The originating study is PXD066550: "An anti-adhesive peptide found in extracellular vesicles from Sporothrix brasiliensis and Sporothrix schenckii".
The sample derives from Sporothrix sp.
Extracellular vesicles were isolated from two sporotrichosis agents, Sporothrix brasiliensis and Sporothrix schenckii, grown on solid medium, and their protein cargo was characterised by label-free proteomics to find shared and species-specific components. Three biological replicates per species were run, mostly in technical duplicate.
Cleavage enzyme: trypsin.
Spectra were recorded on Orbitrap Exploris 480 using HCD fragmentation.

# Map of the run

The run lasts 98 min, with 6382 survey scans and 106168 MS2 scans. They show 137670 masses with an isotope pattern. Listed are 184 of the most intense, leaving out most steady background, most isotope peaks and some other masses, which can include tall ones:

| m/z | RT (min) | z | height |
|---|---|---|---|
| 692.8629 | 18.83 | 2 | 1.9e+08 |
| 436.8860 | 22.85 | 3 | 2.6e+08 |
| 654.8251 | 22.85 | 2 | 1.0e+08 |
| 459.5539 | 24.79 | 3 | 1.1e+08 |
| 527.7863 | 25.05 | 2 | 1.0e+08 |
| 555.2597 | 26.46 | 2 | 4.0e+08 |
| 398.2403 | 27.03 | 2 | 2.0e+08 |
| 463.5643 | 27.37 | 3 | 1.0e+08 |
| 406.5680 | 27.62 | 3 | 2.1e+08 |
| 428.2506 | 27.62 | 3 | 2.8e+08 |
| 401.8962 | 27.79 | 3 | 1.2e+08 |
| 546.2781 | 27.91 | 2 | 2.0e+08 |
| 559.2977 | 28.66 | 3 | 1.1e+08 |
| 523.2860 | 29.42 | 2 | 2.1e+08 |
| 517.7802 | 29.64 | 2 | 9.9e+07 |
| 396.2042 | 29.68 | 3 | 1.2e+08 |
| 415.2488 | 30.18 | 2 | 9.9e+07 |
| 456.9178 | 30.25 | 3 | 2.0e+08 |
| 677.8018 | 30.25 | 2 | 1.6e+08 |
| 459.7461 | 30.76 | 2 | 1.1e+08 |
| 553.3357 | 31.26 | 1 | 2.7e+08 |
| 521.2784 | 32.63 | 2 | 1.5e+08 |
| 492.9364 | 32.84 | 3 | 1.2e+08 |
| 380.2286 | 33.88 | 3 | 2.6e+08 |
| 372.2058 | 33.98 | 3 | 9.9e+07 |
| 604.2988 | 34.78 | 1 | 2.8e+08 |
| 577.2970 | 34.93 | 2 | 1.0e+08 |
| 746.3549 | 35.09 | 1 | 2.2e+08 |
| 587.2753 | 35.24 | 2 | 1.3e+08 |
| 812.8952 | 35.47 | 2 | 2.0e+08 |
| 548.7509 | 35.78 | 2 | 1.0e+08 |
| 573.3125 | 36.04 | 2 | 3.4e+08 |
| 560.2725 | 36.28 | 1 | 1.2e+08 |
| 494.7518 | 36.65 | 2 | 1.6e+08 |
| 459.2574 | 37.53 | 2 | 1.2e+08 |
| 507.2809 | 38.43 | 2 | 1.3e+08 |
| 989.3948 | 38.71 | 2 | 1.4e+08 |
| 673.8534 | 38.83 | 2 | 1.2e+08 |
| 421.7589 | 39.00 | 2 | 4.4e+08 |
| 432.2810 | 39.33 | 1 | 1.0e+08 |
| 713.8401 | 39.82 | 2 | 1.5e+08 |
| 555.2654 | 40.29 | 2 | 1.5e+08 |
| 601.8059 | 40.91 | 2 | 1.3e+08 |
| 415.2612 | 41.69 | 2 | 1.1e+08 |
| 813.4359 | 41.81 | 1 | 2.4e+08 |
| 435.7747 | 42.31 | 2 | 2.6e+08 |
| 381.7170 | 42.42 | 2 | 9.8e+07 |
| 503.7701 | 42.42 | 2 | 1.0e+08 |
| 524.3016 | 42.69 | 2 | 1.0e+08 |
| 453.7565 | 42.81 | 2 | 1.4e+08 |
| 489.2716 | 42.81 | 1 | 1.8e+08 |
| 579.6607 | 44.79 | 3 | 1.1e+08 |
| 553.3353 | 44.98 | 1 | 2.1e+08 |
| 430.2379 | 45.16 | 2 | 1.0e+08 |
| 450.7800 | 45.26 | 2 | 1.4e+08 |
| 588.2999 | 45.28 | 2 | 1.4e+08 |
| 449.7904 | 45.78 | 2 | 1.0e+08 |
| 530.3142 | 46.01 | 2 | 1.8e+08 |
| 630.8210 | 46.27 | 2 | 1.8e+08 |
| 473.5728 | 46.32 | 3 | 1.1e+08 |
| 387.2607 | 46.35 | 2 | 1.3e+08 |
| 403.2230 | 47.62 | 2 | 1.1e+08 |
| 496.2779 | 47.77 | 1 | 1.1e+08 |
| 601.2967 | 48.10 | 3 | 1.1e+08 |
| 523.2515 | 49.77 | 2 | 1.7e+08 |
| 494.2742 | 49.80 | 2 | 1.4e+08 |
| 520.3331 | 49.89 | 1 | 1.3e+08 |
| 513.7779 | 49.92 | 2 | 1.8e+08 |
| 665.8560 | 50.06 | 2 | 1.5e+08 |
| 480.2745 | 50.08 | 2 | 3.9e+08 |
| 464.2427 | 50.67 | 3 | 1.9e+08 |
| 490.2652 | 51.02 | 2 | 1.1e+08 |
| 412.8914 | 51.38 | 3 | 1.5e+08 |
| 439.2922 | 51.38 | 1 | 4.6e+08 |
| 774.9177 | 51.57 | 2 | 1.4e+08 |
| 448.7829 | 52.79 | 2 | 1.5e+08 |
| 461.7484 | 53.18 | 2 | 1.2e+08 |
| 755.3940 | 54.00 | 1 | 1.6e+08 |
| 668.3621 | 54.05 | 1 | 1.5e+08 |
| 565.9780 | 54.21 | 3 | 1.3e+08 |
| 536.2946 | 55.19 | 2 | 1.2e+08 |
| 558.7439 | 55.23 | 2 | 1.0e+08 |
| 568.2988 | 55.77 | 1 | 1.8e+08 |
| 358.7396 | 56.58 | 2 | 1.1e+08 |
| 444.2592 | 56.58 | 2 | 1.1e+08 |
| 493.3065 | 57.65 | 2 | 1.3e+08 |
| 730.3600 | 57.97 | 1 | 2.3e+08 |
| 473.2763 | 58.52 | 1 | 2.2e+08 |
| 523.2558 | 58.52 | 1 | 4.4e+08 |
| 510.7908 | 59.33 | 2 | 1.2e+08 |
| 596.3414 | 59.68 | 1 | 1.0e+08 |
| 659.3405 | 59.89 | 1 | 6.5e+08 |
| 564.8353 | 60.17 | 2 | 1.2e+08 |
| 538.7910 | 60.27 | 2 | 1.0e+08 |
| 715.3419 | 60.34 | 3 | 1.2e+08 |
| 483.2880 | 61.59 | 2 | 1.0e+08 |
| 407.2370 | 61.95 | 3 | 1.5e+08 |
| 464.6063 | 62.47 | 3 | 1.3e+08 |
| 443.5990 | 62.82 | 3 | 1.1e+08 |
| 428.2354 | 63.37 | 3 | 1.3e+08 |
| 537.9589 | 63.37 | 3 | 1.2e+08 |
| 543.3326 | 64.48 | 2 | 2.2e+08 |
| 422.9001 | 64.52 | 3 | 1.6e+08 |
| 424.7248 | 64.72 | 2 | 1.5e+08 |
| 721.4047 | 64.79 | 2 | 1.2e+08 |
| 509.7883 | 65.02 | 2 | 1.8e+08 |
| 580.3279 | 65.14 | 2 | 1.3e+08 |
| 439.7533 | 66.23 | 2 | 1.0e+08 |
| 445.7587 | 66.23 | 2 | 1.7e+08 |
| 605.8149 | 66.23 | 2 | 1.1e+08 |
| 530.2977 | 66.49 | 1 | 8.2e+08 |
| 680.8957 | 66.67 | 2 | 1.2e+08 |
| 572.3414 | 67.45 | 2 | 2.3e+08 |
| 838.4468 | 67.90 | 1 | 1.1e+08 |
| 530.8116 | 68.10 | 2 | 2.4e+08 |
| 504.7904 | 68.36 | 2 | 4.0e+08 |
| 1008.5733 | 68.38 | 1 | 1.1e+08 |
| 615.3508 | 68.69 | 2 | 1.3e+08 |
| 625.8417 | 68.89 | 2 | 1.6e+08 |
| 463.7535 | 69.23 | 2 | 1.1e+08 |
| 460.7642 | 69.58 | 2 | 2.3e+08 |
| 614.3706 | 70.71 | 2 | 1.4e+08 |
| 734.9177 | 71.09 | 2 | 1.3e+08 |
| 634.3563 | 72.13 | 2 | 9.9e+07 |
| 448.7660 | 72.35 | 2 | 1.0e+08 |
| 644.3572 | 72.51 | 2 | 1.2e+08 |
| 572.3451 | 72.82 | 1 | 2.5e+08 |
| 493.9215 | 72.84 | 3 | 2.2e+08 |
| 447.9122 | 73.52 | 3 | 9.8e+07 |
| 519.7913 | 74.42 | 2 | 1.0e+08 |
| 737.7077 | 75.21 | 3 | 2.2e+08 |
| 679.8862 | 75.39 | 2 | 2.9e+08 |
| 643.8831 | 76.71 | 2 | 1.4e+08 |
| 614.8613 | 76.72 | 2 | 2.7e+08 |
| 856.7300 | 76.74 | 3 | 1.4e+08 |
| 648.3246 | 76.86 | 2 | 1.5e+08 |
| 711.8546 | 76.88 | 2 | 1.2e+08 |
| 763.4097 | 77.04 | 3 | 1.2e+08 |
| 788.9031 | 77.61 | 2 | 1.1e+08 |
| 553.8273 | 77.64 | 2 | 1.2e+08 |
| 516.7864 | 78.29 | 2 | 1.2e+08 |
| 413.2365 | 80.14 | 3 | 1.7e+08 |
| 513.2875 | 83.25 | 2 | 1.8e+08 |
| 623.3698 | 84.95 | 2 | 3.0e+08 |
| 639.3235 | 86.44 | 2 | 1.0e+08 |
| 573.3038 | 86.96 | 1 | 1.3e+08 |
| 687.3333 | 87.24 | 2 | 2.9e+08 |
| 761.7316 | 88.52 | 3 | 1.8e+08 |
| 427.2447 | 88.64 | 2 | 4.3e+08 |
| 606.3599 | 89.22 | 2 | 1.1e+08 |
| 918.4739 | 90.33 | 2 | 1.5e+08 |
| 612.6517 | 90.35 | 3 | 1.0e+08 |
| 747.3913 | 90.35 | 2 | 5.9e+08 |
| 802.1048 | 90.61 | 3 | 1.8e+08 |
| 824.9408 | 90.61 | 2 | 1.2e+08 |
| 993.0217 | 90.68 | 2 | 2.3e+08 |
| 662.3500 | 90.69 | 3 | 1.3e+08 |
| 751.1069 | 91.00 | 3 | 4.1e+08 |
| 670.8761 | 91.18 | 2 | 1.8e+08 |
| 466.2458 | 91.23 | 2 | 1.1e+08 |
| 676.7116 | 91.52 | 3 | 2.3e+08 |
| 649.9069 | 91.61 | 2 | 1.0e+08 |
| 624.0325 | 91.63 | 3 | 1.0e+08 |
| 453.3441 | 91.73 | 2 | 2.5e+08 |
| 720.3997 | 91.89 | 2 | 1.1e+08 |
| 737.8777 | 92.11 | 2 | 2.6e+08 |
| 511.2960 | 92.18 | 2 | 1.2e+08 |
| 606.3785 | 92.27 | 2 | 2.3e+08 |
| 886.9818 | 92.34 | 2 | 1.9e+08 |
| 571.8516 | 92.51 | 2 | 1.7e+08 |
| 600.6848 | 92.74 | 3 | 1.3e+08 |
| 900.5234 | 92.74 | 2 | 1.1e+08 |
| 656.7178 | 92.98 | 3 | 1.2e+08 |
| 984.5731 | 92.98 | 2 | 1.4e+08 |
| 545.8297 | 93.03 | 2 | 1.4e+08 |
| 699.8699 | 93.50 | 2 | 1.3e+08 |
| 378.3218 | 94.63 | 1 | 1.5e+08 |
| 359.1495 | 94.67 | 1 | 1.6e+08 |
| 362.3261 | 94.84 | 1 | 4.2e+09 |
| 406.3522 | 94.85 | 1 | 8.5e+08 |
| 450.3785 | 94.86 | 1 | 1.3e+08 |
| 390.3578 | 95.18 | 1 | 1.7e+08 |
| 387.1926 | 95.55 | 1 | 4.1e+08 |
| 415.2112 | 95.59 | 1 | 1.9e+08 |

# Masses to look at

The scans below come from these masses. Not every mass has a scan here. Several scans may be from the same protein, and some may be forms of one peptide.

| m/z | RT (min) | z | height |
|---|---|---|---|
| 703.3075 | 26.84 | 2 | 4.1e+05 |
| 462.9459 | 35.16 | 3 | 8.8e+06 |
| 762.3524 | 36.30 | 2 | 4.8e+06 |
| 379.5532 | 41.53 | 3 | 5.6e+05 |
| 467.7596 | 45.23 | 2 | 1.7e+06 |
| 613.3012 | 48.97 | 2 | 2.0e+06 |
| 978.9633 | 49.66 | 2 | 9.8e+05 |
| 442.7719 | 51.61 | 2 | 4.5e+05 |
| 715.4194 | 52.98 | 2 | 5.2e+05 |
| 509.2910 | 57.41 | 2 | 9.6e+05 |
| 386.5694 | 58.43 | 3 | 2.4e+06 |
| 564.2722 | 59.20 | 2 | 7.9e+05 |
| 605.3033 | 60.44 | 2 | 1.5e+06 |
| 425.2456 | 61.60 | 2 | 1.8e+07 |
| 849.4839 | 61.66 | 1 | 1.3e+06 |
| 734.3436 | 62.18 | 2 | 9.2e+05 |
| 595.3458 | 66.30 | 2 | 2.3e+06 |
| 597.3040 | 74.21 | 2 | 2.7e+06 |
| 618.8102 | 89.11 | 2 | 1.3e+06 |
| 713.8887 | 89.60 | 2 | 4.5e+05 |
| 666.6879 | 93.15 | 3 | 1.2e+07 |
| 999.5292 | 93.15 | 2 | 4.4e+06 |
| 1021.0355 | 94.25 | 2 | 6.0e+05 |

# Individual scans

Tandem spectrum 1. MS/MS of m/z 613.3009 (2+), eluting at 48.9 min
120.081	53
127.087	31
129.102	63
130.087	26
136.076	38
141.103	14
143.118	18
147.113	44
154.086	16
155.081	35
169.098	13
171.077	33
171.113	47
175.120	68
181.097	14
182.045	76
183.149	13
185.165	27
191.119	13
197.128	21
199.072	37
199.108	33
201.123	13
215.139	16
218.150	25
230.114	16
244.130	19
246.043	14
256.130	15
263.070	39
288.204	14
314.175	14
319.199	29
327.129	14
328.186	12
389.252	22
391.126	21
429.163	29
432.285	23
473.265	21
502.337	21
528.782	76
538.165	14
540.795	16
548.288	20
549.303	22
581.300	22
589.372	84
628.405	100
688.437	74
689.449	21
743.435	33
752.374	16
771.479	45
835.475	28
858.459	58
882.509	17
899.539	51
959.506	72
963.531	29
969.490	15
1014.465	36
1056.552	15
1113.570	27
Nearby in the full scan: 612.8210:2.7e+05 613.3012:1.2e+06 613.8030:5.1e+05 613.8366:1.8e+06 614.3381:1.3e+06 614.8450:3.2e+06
Match: DM(+15.99)QM(+15.99)VSLTLR
How sure: 99%
Protein: Prohibitin (PHB1, A0ABP0AQ58, Sporothrix eucalyptigena)
Ion assignments: y1+ = 175.120, b2-CH4SO+ = 199.072, b2+ = 263.070, y2+ = 288.204, b3-CH4SO+ = 327.129, y3+ = 389.252, b3+ = 391.126, y8-H2O++ = 473.265, y4+ = 502.337, b4+ = 538.165, prec-CH4SO++ = 581.300, y5+ = 589.372, y6+ = 688.437, y7-CH4SO+ = 771.479, y7+ = 835.475, y8-CH4SO+ = 899.539, y8+ = 963.531

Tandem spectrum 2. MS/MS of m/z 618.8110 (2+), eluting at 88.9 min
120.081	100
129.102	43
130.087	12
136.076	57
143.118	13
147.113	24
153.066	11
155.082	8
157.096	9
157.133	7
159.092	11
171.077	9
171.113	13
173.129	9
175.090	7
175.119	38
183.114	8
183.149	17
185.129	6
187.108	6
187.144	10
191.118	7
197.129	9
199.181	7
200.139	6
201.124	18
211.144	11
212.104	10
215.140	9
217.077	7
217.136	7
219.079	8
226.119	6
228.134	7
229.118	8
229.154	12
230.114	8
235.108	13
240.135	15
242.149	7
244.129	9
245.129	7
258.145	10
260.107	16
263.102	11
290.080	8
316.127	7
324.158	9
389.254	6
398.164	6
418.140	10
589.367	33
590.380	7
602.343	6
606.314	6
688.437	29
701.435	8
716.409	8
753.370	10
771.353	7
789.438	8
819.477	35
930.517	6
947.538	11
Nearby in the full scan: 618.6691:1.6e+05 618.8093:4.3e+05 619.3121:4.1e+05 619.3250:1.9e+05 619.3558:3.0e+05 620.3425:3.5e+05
Compared with scan 1, the neutral mass is about 11.02 Da heavier. The peaks in common include that scan's y1+, y3+, y5+ and y6+.
Match: (+43.01)-DMQMVSLTLR
How sure: 85%
Protein: Prohibitin (PHB1, A0ABP0AQ58, Sporothrix eucalyptigena)
Ion assignments: y1+ = 175.119, b2+ = 290.080, y3+ = 389.254, b3+ = 418.140, y5+ = 589.367, y6+ = 688.437, y7+ = 819.477, y8-NH3+ = 930.517, y8+ = 947.538

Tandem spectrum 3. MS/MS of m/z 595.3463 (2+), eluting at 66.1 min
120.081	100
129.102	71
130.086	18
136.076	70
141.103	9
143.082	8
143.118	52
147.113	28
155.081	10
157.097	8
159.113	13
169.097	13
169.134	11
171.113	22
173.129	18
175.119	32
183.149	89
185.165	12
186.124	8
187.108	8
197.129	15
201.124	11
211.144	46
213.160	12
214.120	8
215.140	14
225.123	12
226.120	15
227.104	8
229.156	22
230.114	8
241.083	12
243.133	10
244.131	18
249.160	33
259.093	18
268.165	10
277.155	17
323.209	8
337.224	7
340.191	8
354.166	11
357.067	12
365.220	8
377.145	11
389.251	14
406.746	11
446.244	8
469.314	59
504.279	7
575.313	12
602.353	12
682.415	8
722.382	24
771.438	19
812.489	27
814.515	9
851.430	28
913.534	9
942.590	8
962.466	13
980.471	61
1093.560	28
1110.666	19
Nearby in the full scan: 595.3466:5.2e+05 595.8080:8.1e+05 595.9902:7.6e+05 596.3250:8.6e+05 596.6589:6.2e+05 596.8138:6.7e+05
Match: IYTPLVENLK
How sure: 90%
Protein: Pre-rRNA-processing protein PNO1 (PNO1, A0ABP0AU08, Sporothrix eucalyptigena)
Ion assignments: y1-H2O+ = 129.102, y1-NH3+ = 130.086, imm(Y) = 136.076, y1+ = 147.113, a2+ = 249.160, b2+ = 277.155, y7++ = 406.746, y5+ = 602.353, y7+ = 812.489, y8+ = 913.534

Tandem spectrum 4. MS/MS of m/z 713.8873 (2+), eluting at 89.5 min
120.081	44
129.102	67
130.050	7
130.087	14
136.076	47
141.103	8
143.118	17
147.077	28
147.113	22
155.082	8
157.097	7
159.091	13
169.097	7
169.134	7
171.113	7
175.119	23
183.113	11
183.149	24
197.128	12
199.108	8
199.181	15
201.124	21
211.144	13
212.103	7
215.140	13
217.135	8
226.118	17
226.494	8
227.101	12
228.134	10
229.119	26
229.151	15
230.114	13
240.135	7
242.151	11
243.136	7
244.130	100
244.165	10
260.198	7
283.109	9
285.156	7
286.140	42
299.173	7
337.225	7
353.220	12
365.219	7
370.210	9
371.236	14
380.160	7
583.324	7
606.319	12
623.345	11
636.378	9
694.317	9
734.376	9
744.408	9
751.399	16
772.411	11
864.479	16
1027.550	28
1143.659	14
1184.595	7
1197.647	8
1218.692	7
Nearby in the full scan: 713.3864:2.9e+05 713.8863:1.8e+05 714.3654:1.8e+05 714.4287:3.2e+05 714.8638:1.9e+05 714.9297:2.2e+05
Match: LDGIYIQSFEIK picked at isotope +1
How sure: 99%
Protein: Pre-rRNA-processing protein PNO1 (PNO1, A0ABP0AU08, Sporothrix eucalyptigena)
Ion assignments: imm(F) = 120.081, y1-H2O+ = 129.102, y1-NH3+ = 130.087, imm(Y) = 136.076, y1+ = 147.113, a2+ = 201.124, b2+ = 229.119, y2+ = 260.198, b3+ = 286.140, y3-H2O+ = 371.236, y5-NH3+ = 606.319, y5+ = 623.345, y6-NH3+ = 734.376, y6+ = 751.399, y7+ = 864.479, y8+ = 1027.550, y10+ = 1197.647

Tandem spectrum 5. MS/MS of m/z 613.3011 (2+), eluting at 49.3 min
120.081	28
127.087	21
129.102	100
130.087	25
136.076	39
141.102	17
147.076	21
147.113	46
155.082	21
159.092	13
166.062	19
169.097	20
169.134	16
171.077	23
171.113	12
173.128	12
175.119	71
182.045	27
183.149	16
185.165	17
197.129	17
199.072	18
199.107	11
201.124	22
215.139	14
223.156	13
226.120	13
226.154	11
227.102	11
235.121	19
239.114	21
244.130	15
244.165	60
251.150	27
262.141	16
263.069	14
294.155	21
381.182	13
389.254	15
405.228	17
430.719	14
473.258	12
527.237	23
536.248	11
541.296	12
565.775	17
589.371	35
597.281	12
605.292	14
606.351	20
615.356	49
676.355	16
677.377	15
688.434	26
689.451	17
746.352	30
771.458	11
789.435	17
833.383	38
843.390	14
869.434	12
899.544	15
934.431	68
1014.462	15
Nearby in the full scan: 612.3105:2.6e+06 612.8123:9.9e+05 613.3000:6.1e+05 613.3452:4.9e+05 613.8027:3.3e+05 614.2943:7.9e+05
The same precursor as scan 1 and at about the same time. Recurring here: scan 1's b2+, y1+, y3+, y5+ and y6+.
Match: DM(+15.99)QM(+15.99)VSLTLR
How sure: 90%
Protein: Prohibitin (PHB1, A0ABP0AQ58, Sporothrix eucalyptigena)
Ion assignments: y1+ = 175.119, b2-CH4SO+ = 199.072, b2+ = 263.069, y3+ = 389.254, y8-H2O++ = 473.258, y5+ = 589.371, y6+ = 688.434

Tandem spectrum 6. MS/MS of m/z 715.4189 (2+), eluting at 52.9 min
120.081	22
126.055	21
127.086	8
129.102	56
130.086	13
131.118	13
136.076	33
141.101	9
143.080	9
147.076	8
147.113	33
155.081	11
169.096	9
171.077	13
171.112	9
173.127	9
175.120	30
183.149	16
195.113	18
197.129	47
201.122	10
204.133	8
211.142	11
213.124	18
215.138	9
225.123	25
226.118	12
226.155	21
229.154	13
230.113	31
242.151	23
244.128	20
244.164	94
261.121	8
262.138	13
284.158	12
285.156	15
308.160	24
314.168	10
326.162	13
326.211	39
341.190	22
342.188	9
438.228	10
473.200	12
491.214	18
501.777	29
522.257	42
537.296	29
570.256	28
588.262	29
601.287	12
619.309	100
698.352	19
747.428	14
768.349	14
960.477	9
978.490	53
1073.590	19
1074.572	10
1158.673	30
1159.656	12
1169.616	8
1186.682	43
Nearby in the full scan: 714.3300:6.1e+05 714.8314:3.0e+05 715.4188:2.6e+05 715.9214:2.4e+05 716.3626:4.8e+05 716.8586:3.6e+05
Match: (+43.01)-VLHRPEVQALPK
How sure: 25%
Protein: Prohibitin (PHB1, A0ABP0AQ58, Sporothrix eucalyptigena), if the peptide is right
Ion assignments: y1-H2O+ = 129.102, y1-NH3+ = 130.086, b1+ = 143.080, y1+ = 147.113, y2-H2O+ = 226.155, y2+ = 244.164, b8++ = 501.777, b9++ = 537.296, b9+ = 1073.590, a10+ = 1158.673, b10+ = 1186.682

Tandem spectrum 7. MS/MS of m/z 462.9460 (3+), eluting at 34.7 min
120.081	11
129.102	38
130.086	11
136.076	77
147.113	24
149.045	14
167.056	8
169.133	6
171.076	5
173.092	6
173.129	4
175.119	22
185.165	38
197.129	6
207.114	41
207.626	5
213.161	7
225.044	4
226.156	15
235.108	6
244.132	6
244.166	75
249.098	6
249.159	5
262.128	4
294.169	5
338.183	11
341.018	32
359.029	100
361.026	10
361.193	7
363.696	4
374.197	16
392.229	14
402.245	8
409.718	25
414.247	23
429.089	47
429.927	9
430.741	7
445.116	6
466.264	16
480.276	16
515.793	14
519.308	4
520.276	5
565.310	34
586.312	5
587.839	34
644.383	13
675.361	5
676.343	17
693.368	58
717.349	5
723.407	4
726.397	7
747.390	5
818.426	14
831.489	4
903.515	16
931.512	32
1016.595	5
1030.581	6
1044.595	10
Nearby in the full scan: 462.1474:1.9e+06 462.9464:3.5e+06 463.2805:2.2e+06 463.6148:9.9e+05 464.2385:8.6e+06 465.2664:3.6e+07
Match: VLHRPEVQALPK
How sure: 99%
Protein: Prohibitin (PHB1, A0ABP0AQ58, Sporothrix eucalyptigena)
Ion assignments: y1-H2O+ = 129.102, y1-NH3+ = 130.086, y1+ = 147.113, a2+ = 185.165, b2+ = 213.161, y2-H2O+ = 226.156, y2+ = 244.166, y10+++ = 392.229, y11+++ = 429.927, b8++ = 480.276, b9++ = 515.793, y9++ = 519.308, y10++ = 587.839, y11++ = 644.383, b7+ = 831.489, b9+ = 1030.581

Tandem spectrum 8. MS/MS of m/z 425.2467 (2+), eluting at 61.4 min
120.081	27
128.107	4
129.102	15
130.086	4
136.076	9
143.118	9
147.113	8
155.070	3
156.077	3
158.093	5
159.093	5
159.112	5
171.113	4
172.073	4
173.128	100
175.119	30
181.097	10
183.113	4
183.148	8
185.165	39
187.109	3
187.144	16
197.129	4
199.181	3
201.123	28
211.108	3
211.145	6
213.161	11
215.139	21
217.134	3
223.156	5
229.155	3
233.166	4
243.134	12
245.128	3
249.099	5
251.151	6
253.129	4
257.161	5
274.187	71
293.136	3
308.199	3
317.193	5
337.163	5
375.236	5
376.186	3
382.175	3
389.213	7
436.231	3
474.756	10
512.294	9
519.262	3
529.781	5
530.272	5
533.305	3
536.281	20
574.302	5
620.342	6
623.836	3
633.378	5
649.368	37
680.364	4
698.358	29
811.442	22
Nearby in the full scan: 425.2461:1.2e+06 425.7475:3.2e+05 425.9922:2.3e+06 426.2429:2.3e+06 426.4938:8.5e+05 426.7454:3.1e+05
Match: SIIFDVR
How sure: 90%
Protein: Prohibitin (PHB1, A0ABP0AQ58, Sporothrix eucalyptigena)
Ion assignments: imm(F) = 120.081, y1-NH3+ = 158.093, a2+ = 173.128, y1+ = 175.119, b2-H2O+ = 183.113, b2+ = 201.123, y2-NH3+ = 257.161, y2+ = 274.187, int(IFD) = 376.186, y3+ = 389.213, y4-NH3+ = 519.262, y4+ = 536.281, y5+ = 649.368

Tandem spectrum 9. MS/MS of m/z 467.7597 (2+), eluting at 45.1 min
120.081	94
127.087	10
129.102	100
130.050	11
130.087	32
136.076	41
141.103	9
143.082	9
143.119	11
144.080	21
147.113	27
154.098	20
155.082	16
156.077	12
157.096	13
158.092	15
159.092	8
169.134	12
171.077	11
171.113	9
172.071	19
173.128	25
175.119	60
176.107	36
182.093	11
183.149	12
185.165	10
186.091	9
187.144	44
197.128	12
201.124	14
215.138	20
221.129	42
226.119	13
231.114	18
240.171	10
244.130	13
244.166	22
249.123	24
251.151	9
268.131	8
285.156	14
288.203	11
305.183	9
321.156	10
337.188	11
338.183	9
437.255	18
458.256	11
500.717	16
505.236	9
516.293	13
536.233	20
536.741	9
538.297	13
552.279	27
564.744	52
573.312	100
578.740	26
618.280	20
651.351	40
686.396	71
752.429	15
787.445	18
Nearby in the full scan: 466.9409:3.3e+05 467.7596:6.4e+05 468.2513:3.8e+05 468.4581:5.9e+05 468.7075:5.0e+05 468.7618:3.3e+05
Match: FTIGGVGQR
How sure: 99%
Protein: Na+/H+ antiporter (CNH1, A0ABP0B134, Sporothrix eucalyptigena)
Ion assignments: imm(F) = 120.081, y1-NH3+ = 158.092, y1+ = 175.119, a2+ = 221.129, b2-H2O+ = 231.114, b2+ = 249.123, int(VGQ) = 285.156, y5+ = 516.293, y6+ = 573.312, y7+ = 686.396, y8+ = 787.445

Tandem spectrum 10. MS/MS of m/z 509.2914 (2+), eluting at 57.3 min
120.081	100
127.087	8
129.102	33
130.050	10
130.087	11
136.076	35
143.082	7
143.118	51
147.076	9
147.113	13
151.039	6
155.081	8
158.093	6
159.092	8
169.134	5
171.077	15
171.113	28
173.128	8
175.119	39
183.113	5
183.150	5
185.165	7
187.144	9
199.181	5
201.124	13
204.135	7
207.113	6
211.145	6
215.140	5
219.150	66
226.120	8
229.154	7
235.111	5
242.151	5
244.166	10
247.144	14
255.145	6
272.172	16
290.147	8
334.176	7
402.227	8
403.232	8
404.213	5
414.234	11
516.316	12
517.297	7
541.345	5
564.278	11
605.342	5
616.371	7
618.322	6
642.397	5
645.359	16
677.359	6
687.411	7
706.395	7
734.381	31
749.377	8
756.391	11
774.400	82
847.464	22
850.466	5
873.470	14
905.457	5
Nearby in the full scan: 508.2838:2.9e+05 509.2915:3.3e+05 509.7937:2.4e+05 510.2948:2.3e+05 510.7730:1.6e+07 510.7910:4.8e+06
Match: AVLGLYEPR
How sure: 99%
Protein: Ubiquitin-like modifier-activating enzyme ATG7 (ATG7, A0ABP0DYA5, Sporothrix epigloea)
Ion assignments: imm(Y) = 136.076, a2+ = 143.118, y1-NH3+ = 158.093, b2+ = 171.113, y1+ = 175.119, y2-NH3+ = 255.145, y2+ = 272.172, int(GLY) = 334.176, y4+ = 564.278, y5+ = 677.359, y6+ = 734.381, y7+ = 847.464

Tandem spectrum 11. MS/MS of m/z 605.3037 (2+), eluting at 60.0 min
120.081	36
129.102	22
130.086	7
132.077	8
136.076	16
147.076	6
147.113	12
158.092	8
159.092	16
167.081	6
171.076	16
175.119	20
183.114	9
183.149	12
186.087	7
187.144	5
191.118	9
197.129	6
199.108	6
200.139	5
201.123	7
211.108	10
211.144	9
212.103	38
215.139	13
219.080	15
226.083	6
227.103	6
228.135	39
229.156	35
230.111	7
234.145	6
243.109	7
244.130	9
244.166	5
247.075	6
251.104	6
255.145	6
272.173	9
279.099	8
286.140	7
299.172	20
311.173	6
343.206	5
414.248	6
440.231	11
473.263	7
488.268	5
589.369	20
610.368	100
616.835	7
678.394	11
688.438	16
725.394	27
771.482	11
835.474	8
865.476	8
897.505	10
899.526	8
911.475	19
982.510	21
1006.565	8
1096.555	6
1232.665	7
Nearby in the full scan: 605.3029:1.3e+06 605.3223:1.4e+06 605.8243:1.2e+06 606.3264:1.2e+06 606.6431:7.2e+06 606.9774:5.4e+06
Relative to scan 1, the neutral mass is about 15.99 Da lighter. The peaks in common include scan 1's y1+, y5+, y6+ and y7+. Moved by the same mass: scan 1's b2+ to 247.075.
Match: DMQM(+15.99)VSLTLR
How sure: 90%
Protein: Prohibitin (PHB1, A0ABP0AQ58, Sporothrix eucalyptigena)
Ion assignments: y1-NH3+ = 158.092, y1+ = 175.119, a2+ = 219.080, b2+ = 247.075, y8-H2O++ = 473.263, y5+ = 589.369, y6+ = 688.438, y7+ = 835.474

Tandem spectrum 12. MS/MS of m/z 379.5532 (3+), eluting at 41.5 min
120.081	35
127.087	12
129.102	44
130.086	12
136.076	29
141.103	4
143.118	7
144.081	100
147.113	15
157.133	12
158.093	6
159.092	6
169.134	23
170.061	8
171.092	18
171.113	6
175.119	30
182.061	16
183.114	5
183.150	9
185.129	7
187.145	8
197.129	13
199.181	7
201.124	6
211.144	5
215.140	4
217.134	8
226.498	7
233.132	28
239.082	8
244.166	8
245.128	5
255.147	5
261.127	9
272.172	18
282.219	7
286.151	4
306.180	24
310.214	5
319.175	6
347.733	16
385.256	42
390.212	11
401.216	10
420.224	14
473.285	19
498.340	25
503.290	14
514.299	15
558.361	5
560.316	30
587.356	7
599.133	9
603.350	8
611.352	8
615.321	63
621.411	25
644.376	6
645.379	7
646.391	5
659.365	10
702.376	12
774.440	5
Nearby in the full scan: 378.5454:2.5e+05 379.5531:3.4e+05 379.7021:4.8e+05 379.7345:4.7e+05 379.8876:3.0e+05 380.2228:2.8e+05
Match: LALHDTTLPR
How sure: 99%
Protein: Cytochrome P450 alkane hydroxylase (SEUCBS140593_007105, A0ABP0CAT0, Sporothrix eucalyptigena)
Ion assignments: a2+ = 157.133, y1-NH3+ = 158.093, y1+ = 175.119, b2+ = 185.129, y2-NH3+ = 255.147, y2+ = 272.172, y3+ = 385.256, y7++ = 420.224, y5+ = 587.356, y6+ = 702.376

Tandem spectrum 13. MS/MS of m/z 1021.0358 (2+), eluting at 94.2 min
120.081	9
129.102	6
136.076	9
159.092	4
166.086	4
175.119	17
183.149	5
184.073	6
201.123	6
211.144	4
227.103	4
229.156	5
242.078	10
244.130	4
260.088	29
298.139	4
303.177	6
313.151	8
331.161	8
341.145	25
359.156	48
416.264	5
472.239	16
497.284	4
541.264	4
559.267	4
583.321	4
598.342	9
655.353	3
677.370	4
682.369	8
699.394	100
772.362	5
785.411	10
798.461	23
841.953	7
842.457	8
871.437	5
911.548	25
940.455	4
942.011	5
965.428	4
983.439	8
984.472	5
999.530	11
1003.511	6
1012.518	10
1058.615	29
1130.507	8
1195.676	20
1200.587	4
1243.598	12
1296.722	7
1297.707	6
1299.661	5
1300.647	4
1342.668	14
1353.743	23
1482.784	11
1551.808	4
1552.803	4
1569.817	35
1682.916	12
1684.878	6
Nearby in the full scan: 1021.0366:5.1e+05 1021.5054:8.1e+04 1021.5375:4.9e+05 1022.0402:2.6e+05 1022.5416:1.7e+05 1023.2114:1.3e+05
Match: (+43.01)-ETVVSEGTHFLVPWLQR
How sure: 80%
Protein: a variant or close relative of Prohibitin (PHB1, A0ABP0AQ58, Sporothrix eucalyptigena), if the peptide is right
Ion assignments: imm(F) = 120.081, imm(W) = 159.092, y1+ = 175.119, int(TV) = 201.123, y2+ = 303.177, y3+ = 416.264, b4+ = 472.239, int(HFLV) = 497.284, b5-H2O+ = 541.264, b5+ = 559.267, y9++ = 598.342, y11++ = 677.370, y5-NH3+ = 682.369, y5+ = 699.394, y13++ = 785.411, y6+ = 798.461, y7+ = 911.548, b9-H2O+ = 965.428, b9+ = 983.439, prec-NH3++ = 1012.518, y8+ = 1058.615, b10+ = 1130.507, y9+ = 1195.676, b11+ = 1243.598, y10+ = 1296.722, b12+ = 1342.668, y11+ = 1353.743, y12+ = 1482.784, y13-H2O+ = 1551.808, y13-NH3+ = 1552.803, y13+ = 1569.817

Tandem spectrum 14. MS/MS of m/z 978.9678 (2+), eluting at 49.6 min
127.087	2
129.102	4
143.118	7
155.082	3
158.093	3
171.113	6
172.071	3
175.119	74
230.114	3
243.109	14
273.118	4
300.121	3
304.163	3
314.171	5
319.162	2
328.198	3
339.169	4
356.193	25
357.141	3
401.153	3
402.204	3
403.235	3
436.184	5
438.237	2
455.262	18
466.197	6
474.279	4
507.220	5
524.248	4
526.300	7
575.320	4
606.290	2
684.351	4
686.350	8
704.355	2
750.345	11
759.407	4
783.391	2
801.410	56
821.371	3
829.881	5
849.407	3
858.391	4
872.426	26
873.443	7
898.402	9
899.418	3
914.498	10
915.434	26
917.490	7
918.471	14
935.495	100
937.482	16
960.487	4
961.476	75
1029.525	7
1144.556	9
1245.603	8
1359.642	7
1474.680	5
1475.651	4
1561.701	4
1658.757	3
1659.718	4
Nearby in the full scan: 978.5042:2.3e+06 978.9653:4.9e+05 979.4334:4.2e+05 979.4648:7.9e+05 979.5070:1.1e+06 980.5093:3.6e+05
Match: unassigned

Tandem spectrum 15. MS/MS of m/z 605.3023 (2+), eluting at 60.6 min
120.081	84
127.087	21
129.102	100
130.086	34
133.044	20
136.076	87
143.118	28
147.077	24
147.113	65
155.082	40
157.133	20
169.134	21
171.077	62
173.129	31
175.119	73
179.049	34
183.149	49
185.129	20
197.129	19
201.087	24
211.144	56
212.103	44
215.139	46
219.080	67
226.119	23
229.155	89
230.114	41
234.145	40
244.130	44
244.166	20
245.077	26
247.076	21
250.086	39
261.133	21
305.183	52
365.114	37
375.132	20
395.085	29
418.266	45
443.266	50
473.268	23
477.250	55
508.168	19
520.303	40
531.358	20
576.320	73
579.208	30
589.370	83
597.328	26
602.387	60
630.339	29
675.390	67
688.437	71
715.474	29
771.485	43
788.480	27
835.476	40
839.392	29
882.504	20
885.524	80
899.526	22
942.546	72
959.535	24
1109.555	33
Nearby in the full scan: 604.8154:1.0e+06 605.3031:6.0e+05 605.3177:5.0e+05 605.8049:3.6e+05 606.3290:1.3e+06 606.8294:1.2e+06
Same precursor as scan 11. The peaks in common include that scan's b2+, y1+, y5+, y6+ and y7+.
Match: DMQM(+15.99)VSLTLR
How sure: 90%
Protein: Prohibitin (PHB1, A0ABP0AQ58, Sporothrix eucalyptigena)
Ion assignments: y1+ = 175.119, a2+ = 219.080, b2+ = 247.076, b3+ = 375.132, y8-H2O++ = 473.268, y5+ = 589.370, y6+ = 688.437, y7+ = 835.476

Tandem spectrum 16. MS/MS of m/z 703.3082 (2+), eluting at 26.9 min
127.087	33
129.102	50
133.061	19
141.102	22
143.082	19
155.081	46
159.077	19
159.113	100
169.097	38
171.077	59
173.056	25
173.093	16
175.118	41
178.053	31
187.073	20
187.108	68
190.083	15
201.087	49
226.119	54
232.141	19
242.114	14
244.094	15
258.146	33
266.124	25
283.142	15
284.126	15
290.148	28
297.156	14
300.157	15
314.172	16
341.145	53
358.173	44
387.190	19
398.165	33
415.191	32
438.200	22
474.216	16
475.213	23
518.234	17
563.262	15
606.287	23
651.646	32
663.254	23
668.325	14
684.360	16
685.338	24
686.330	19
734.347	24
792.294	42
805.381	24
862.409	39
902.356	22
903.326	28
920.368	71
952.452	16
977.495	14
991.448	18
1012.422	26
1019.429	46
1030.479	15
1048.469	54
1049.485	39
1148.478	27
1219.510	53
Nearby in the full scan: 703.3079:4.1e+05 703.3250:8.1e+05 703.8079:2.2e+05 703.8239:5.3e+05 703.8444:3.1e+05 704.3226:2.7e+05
Match: SVAEVQEEEDDR
How sure: 99%
Protein: Na+/H+ antiporter (CNH1, A0ABP0B134, Sporothrix eucalyptigena)
Ion assignments: a2+ = 159.113, b2-H2O+ = 169.097, y1+ = 175.118, b2+ = 187.108, b3+ = 258.146, y2+ = 290.148, int(VAE) = 300.157, b4+ = 387.190, y5+ = 663.254, y6+ = 792.294, y7-H2O+ = 902.356, y7-NH3+ = 903.326, y7+ = 920.368, y8+ = 1019.429, y9+ = 1148.478, y10+ = 1219.510

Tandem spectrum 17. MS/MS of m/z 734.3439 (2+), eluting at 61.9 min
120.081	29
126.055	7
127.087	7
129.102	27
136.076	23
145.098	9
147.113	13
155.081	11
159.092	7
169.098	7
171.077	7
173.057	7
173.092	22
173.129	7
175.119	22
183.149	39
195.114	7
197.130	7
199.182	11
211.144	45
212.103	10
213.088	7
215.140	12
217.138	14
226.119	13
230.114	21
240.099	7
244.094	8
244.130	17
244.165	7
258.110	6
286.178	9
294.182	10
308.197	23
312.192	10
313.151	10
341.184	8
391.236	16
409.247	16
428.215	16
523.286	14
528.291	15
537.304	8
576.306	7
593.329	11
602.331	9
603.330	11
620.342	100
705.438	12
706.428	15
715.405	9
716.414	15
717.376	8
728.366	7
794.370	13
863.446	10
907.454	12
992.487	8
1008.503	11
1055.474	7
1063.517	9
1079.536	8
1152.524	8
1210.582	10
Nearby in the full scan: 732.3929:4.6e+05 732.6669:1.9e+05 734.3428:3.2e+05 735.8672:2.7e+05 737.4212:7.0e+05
Match: DGAGSATLSMAMAGAR picked at isotope +1
How sure: 90%
Protein: Malate dehydrogenase (MDH1, A0ABP0CN65, Sporothrix eucalyptigena)
Ion assignments: b2+ = 173.057, y1+ = 175.119, b3+ = 244.094, y8+ = 794.370, y9+ = 907.454, y10+ = 1008.503, y11+ = 1079.536

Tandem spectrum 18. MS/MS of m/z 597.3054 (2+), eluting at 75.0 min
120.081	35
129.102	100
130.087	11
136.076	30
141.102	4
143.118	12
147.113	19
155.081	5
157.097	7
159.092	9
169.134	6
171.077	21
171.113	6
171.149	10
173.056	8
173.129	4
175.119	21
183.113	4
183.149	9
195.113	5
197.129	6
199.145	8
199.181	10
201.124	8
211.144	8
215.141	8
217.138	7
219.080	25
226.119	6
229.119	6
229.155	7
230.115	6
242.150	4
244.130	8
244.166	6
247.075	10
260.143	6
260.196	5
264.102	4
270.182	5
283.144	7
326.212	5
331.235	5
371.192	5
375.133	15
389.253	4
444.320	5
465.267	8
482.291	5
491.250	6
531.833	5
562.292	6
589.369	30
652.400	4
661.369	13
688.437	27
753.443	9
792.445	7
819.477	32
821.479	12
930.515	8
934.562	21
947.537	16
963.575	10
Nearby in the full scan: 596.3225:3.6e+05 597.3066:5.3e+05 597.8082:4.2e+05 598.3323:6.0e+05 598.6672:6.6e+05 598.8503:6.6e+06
Relative to scan 15, this peptide measures about 15.99 Da lighter. Shared peaks include scan 15's b2+, b3+, y1+, y5+ and y6+. Shifted by that mass: that scan's y7+ to 819.477.
Match: DMQMVSLTLR
How sure: 99%
Protein: Prohibitin (PHB1, A0ABP0AQ58, Sporothrix eucalyptigena)
Ion assignments: y1+ = 175.119, a2+ = 219.080, b2+ = 247.075, b3+ = 375.133, y3+ = 389.253, y8-H2O++ = 465.267, y5+ = 589.369, y6+ = 688.437, y7+ = 819.477, y8-NH3+ = 930.515, y8+ = 947.537

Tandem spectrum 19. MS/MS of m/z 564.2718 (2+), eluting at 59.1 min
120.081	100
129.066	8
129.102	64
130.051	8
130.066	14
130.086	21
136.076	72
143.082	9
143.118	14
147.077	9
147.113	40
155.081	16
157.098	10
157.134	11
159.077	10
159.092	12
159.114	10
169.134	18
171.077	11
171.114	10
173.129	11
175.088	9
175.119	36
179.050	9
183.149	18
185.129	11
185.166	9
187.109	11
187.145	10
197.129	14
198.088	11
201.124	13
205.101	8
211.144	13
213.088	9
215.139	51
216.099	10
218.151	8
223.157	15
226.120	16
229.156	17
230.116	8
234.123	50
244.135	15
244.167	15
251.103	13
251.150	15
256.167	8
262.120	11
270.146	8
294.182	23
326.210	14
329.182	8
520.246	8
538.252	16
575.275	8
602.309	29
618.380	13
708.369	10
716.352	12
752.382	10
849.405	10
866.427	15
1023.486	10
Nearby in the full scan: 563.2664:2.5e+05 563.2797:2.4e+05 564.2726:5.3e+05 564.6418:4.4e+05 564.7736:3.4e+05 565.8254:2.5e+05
Match: NFNTIEDFK
How sure: 85%
Protein: Ubiquitin-like modifier-activating enzyme ATG7 (ATG7, A0ABP0DYA5, Sporothrix epigloea)
Ion assignments: imm(F) = 120.081, y1-H2O+ = 129.102, y1-NH3+ = 130.086, y1+ = 147.113, a2+ = 234.123, b2+ = 262.120, y2+ = 294.182, int(NTI) = 329.182, y4-H2O+ = 520.246, y4+ = 538.252, y6+ = 752.382, y7-NH3+ = 849.405, y7+ = 866.427

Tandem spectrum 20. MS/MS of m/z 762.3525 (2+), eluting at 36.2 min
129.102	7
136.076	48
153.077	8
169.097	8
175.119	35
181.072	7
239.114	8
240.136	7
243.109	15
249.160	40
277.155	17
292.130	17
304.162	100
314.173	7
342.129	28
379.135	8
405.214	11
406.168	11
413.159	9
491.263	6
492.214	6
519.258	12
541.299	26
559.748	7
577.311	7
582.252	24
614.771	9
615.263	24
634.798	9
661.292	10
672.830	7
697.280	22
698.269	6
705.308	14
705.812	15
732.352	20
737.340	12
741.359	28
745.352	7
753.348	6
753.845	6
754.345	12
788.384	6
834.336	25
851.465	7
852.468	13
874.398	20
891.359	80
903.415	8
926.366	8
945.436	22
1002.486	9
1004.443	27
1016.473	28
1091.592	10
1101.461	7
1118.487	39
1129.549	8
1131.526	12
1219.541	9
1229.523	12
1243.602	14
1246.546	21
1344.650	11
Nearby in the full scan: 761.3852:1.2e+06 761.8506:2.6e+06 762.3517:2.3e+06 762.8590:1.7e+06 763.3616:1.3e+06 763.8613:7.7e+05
Match: IYQNLGHDYDER picked at isotope +1
How sure: 99%
Protein: Prohibitin (PHB1, A0ABP0AQ58, Sporothrix eucalyptigena)
Ion assignments: imm(Y) = 136.076, y1+ = 175.119, int(QN) = 243.109, a2+ = 249.160, b2+ = 277.155, int(YQ) = 292.130, y2+ = 304.162, b3+ = 405.214, a4+ = 491.263, b4+ = 519.258, y9++ = 559.748, y4+ = 582.252, y10-H2O++ = 614.771, y10-NH3++ = 615.263, y5+ = 697.280, y11++ = 705.308, y11++ isotope = 705.812, y6+ = 834.336, y7+ = 891.359, y8+ = 1004.443, y9-NH3+ = 1101.461, y9+ = 1118.487, b10+ = 1219.541, y10-NH3+ = 1229.523, y10+ = 1246.546

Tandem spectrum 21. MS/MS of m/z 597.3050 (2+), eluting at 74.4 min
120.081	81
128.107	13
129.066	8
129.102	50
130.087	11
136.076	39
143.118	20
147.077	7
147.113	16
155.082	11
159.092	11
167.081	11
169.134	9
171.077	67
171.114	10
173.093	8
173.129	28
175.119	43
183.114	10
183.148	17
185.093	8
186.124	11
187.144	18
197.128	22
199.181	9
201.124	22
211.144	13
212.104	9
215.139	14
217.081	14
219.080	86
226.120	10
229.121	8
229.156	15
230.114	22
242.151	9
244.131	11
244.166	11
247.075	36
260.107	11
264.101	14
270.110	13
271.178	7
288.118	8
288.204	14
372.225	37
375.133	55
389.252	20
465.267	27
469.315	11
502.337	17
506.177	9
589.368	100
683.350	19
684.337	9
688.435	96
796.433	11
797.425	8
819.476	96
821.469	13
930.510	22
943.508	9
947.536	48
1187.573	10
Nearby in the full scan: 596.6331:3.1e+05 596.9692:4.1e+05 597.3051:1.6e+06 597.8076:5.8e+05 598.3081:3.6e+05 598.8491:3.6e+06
The same precursor as scan 18. Shared peaks include that scan's b2+, b3+, y1+, y3+, y5+, y6+, y7+ and y8+.
Match: DMQMVSLTLR
How sure: 99%
Protein: Prohibitin (PHB1, A0ABP0AQ58, Sporothrix eucalyptigena)
Ion assignments: int(SL-CO) = 173.129, y1+ = 175.119, int(SL-H2O) = 183.114, int(LT-CO) = 187.144, int(LT-H2O) = 197.128, int(SL) = 201.124, int(LT) = 215.139, a2+ = 219.080, b2+ = 247.075, int(MQ) = 260.107, y2-NH3+ = 271.178, y2+ = 288.204, y3-NH3+ = 372.225, b3+ = 375.133, y3+ = 389.252, y8-H2O++ = 465.267, y4+ = 502.337, b4+ = 506.177, y5+ = 589.368, y6+ = 688.435, y7+ = 819.476, y8-NH3+ = 930.510, y8+ = 947.536

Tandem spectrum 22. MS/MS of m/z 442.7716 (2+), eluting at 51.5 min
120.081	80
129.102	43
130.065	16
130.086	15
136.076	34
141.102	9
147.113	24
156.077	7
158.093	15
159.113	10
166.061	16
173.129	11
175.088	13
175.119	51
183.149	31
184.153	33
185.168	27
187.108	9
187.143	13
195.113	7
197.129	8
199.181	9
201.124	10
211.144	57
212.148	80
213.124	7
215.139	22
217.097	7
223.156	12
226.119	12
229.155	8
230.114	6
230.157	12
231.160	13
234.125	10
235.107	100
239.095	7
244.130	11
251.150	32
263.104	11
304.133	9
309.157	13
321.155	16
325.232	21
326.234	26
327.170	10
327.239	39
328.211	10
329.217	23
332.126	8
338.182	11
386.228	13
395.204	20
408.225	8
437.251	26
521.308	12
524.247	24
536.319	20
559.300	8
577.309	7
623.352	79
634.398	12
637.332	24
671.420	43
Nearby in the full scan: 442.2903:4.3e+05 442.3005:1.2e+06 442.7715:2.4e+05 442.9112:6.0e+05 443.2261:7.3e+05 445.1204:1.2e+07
Match: IHILGGFK
How sure: 99%
Protein: Pre-rRNA-processing protein PNO1 (PNO1, A0ABP0AU08, Sporothrix eucalyptigena)
Ion assignments: imm(F) = 120.081, y1-H2O+ = 129.102, y1-NH3+ = 130.086, y1+ = 147.113, a2+ = 223.156, b4-H2O++ = 230.157, b2+ = 251.150, y7++ = 386.228, y4+ = 408.225, y5+ = 521.308, y6+ = 634.398

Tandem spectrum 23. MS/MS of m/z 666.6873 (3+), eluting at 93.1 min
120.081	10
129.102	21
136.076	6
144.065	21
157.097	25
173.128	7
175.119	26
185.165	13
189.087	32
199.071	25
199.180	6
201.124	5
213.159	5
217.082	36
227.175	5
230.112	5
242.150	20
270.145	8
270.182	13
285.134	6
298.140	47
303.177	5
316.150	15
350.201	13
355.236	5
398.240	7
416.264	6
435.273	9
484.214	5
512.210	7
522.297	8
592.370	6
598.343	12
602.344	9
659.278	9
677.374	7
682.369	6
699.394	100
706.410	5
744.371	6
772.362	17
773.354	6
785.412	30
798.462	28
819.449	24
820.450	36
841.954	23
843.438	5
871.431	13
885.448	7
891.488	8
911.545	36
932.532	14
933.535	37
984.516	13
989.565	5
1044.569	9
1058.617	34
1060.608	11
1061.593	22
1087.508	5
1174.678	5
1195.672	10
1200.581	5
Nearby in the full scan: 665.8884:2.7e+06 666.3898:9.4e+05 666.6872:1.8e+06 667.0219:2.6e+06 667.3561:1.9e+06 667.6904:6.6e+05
Match: ETVVSEGTHFLVPWLQR
How sure: 99%
Protein: a variant or close relative of Prohibitin (PHB1, A0ABP0AQ58, Sporothrix eucalyptigena)
Ion assignments: imm(F) = 120.081, y1+ = 175.119, int(VSE-H2O) = 298.140, y2+ = 303.177, int(VSE) = 316.150, y5++ = 350.201, y3+ = 416.264, y9++ = 598.343, y4+ = 602.344, y11++ = 677.374, y5-NH3+ = 682.369, y5+ = 699.394, y13++ = 785.412, y6+ = 798.462, y7+ = 911.545, y8+ = 1058.617, b10+ = 1087.508, y9+ = 1195.672, b11+ = 1200.581

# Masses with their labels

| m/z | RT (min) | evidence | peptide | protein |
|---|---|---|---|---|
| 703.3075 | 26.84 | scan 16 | SVAEVQEEEDDR | CNH1 |
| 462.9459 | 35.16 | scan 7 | VLHRPEVQALPK | PHB1 |
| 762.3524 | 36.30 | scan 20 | IYQNLGHDYDER picked at isotope +1 | PHB1 |
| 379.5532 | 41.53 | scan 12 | LALHDTTLPR | Cytochrome P450 alkane hydroxylase (A0ABP0CAT0) |
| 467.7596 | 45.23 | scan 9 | FTIGGVGQR | CNH1 |
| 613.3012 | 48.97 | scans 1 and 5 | DM(+15.99)QM(+15.99)VSLTLR | PHB1 |
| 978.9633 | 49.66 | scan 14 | unlabelled | - |
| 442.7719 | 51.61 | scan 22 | IHILGGFK | PNO1 |
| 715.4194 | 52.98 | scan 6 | (+43.01)-VLHRPEVQALPK (only a guess) | PHB1, if the peptide is right |
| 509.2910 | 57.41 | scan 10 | AVLGLYEPR | ATG7 |
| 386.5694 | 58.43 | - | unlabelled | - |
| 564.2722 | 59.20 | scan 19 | NFNTIEDFK | ATG7 |
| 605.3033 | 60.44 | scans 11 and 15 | DMQM(+15.99)VSLTLR | PHB1 |
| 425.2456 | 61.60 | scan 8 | SIIFDVR | PHB1 |
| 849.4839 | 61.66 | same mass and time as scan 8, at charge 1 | SIIFDVR | PHB1 |
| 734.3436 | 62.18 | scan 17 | DGAGSATLSMAMAGAR picked at isotope +1 | MDH1 |
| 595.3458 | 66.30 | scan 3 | IYTPLVENLK | PNO1 |
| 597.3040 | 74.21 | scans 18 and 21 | DMQMVSLTLR | PHB1 |
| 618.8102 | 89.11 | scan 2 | (+43.01)-DMQMVSLTLR | PHB1 |
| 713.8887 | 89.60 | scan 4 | LDGIYIQSFEIK picked at isotope +1 | PNO1 |
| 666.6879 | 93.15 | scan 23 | ETVVSEGTHFLVPWLQR | a variant or close relative of PHB1 |
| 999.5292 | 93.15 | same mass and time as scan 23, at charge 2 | ETVVSEGTHFLVPWLQR | a variant or close relative of PHB1 |
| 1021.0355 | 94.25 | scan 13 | (+43.01)-ETVVSEGTHFLVPWLQR (uncertain) | a variant or close relative of PHB1, if the peptide is right |

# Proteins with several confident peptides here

- Scans 1, 2, 5, 7, 8, 11, 15, 18, 20, 21 and 23: 5 peptides of Prohibitin (PHB1, A0ABP0AQ58, Sporothrix eucalyptigena) or of its close relatives. Scans 6 and 13 may belong here too.
- Scans 3, 4 and 22: 3 peptides of Pre-rRNA-processing protein PNO1 (PNO1, A0ABP0AU08, Sporothrix eucalyptigena). These scans cover residues 112-121, 172-183 and 227-234 of its 270 residues.
- Scans 9 and 16: 2 peptides of Na+/H+ antiporter (CNH1, A0ABP0B134, Sporothrix eucalyptigena). These scans cover residues 822-833 and 837-845 of its 1038 residues.
- Scans 10 and 19: 2 peptides of Ubiquitin-like modifier-activating enzyme ATG7 (ATG7, A0ABP0DYA5, Sporothrix epigloea). These scans cover residues 37-45 and 81-89 of its 745 residues.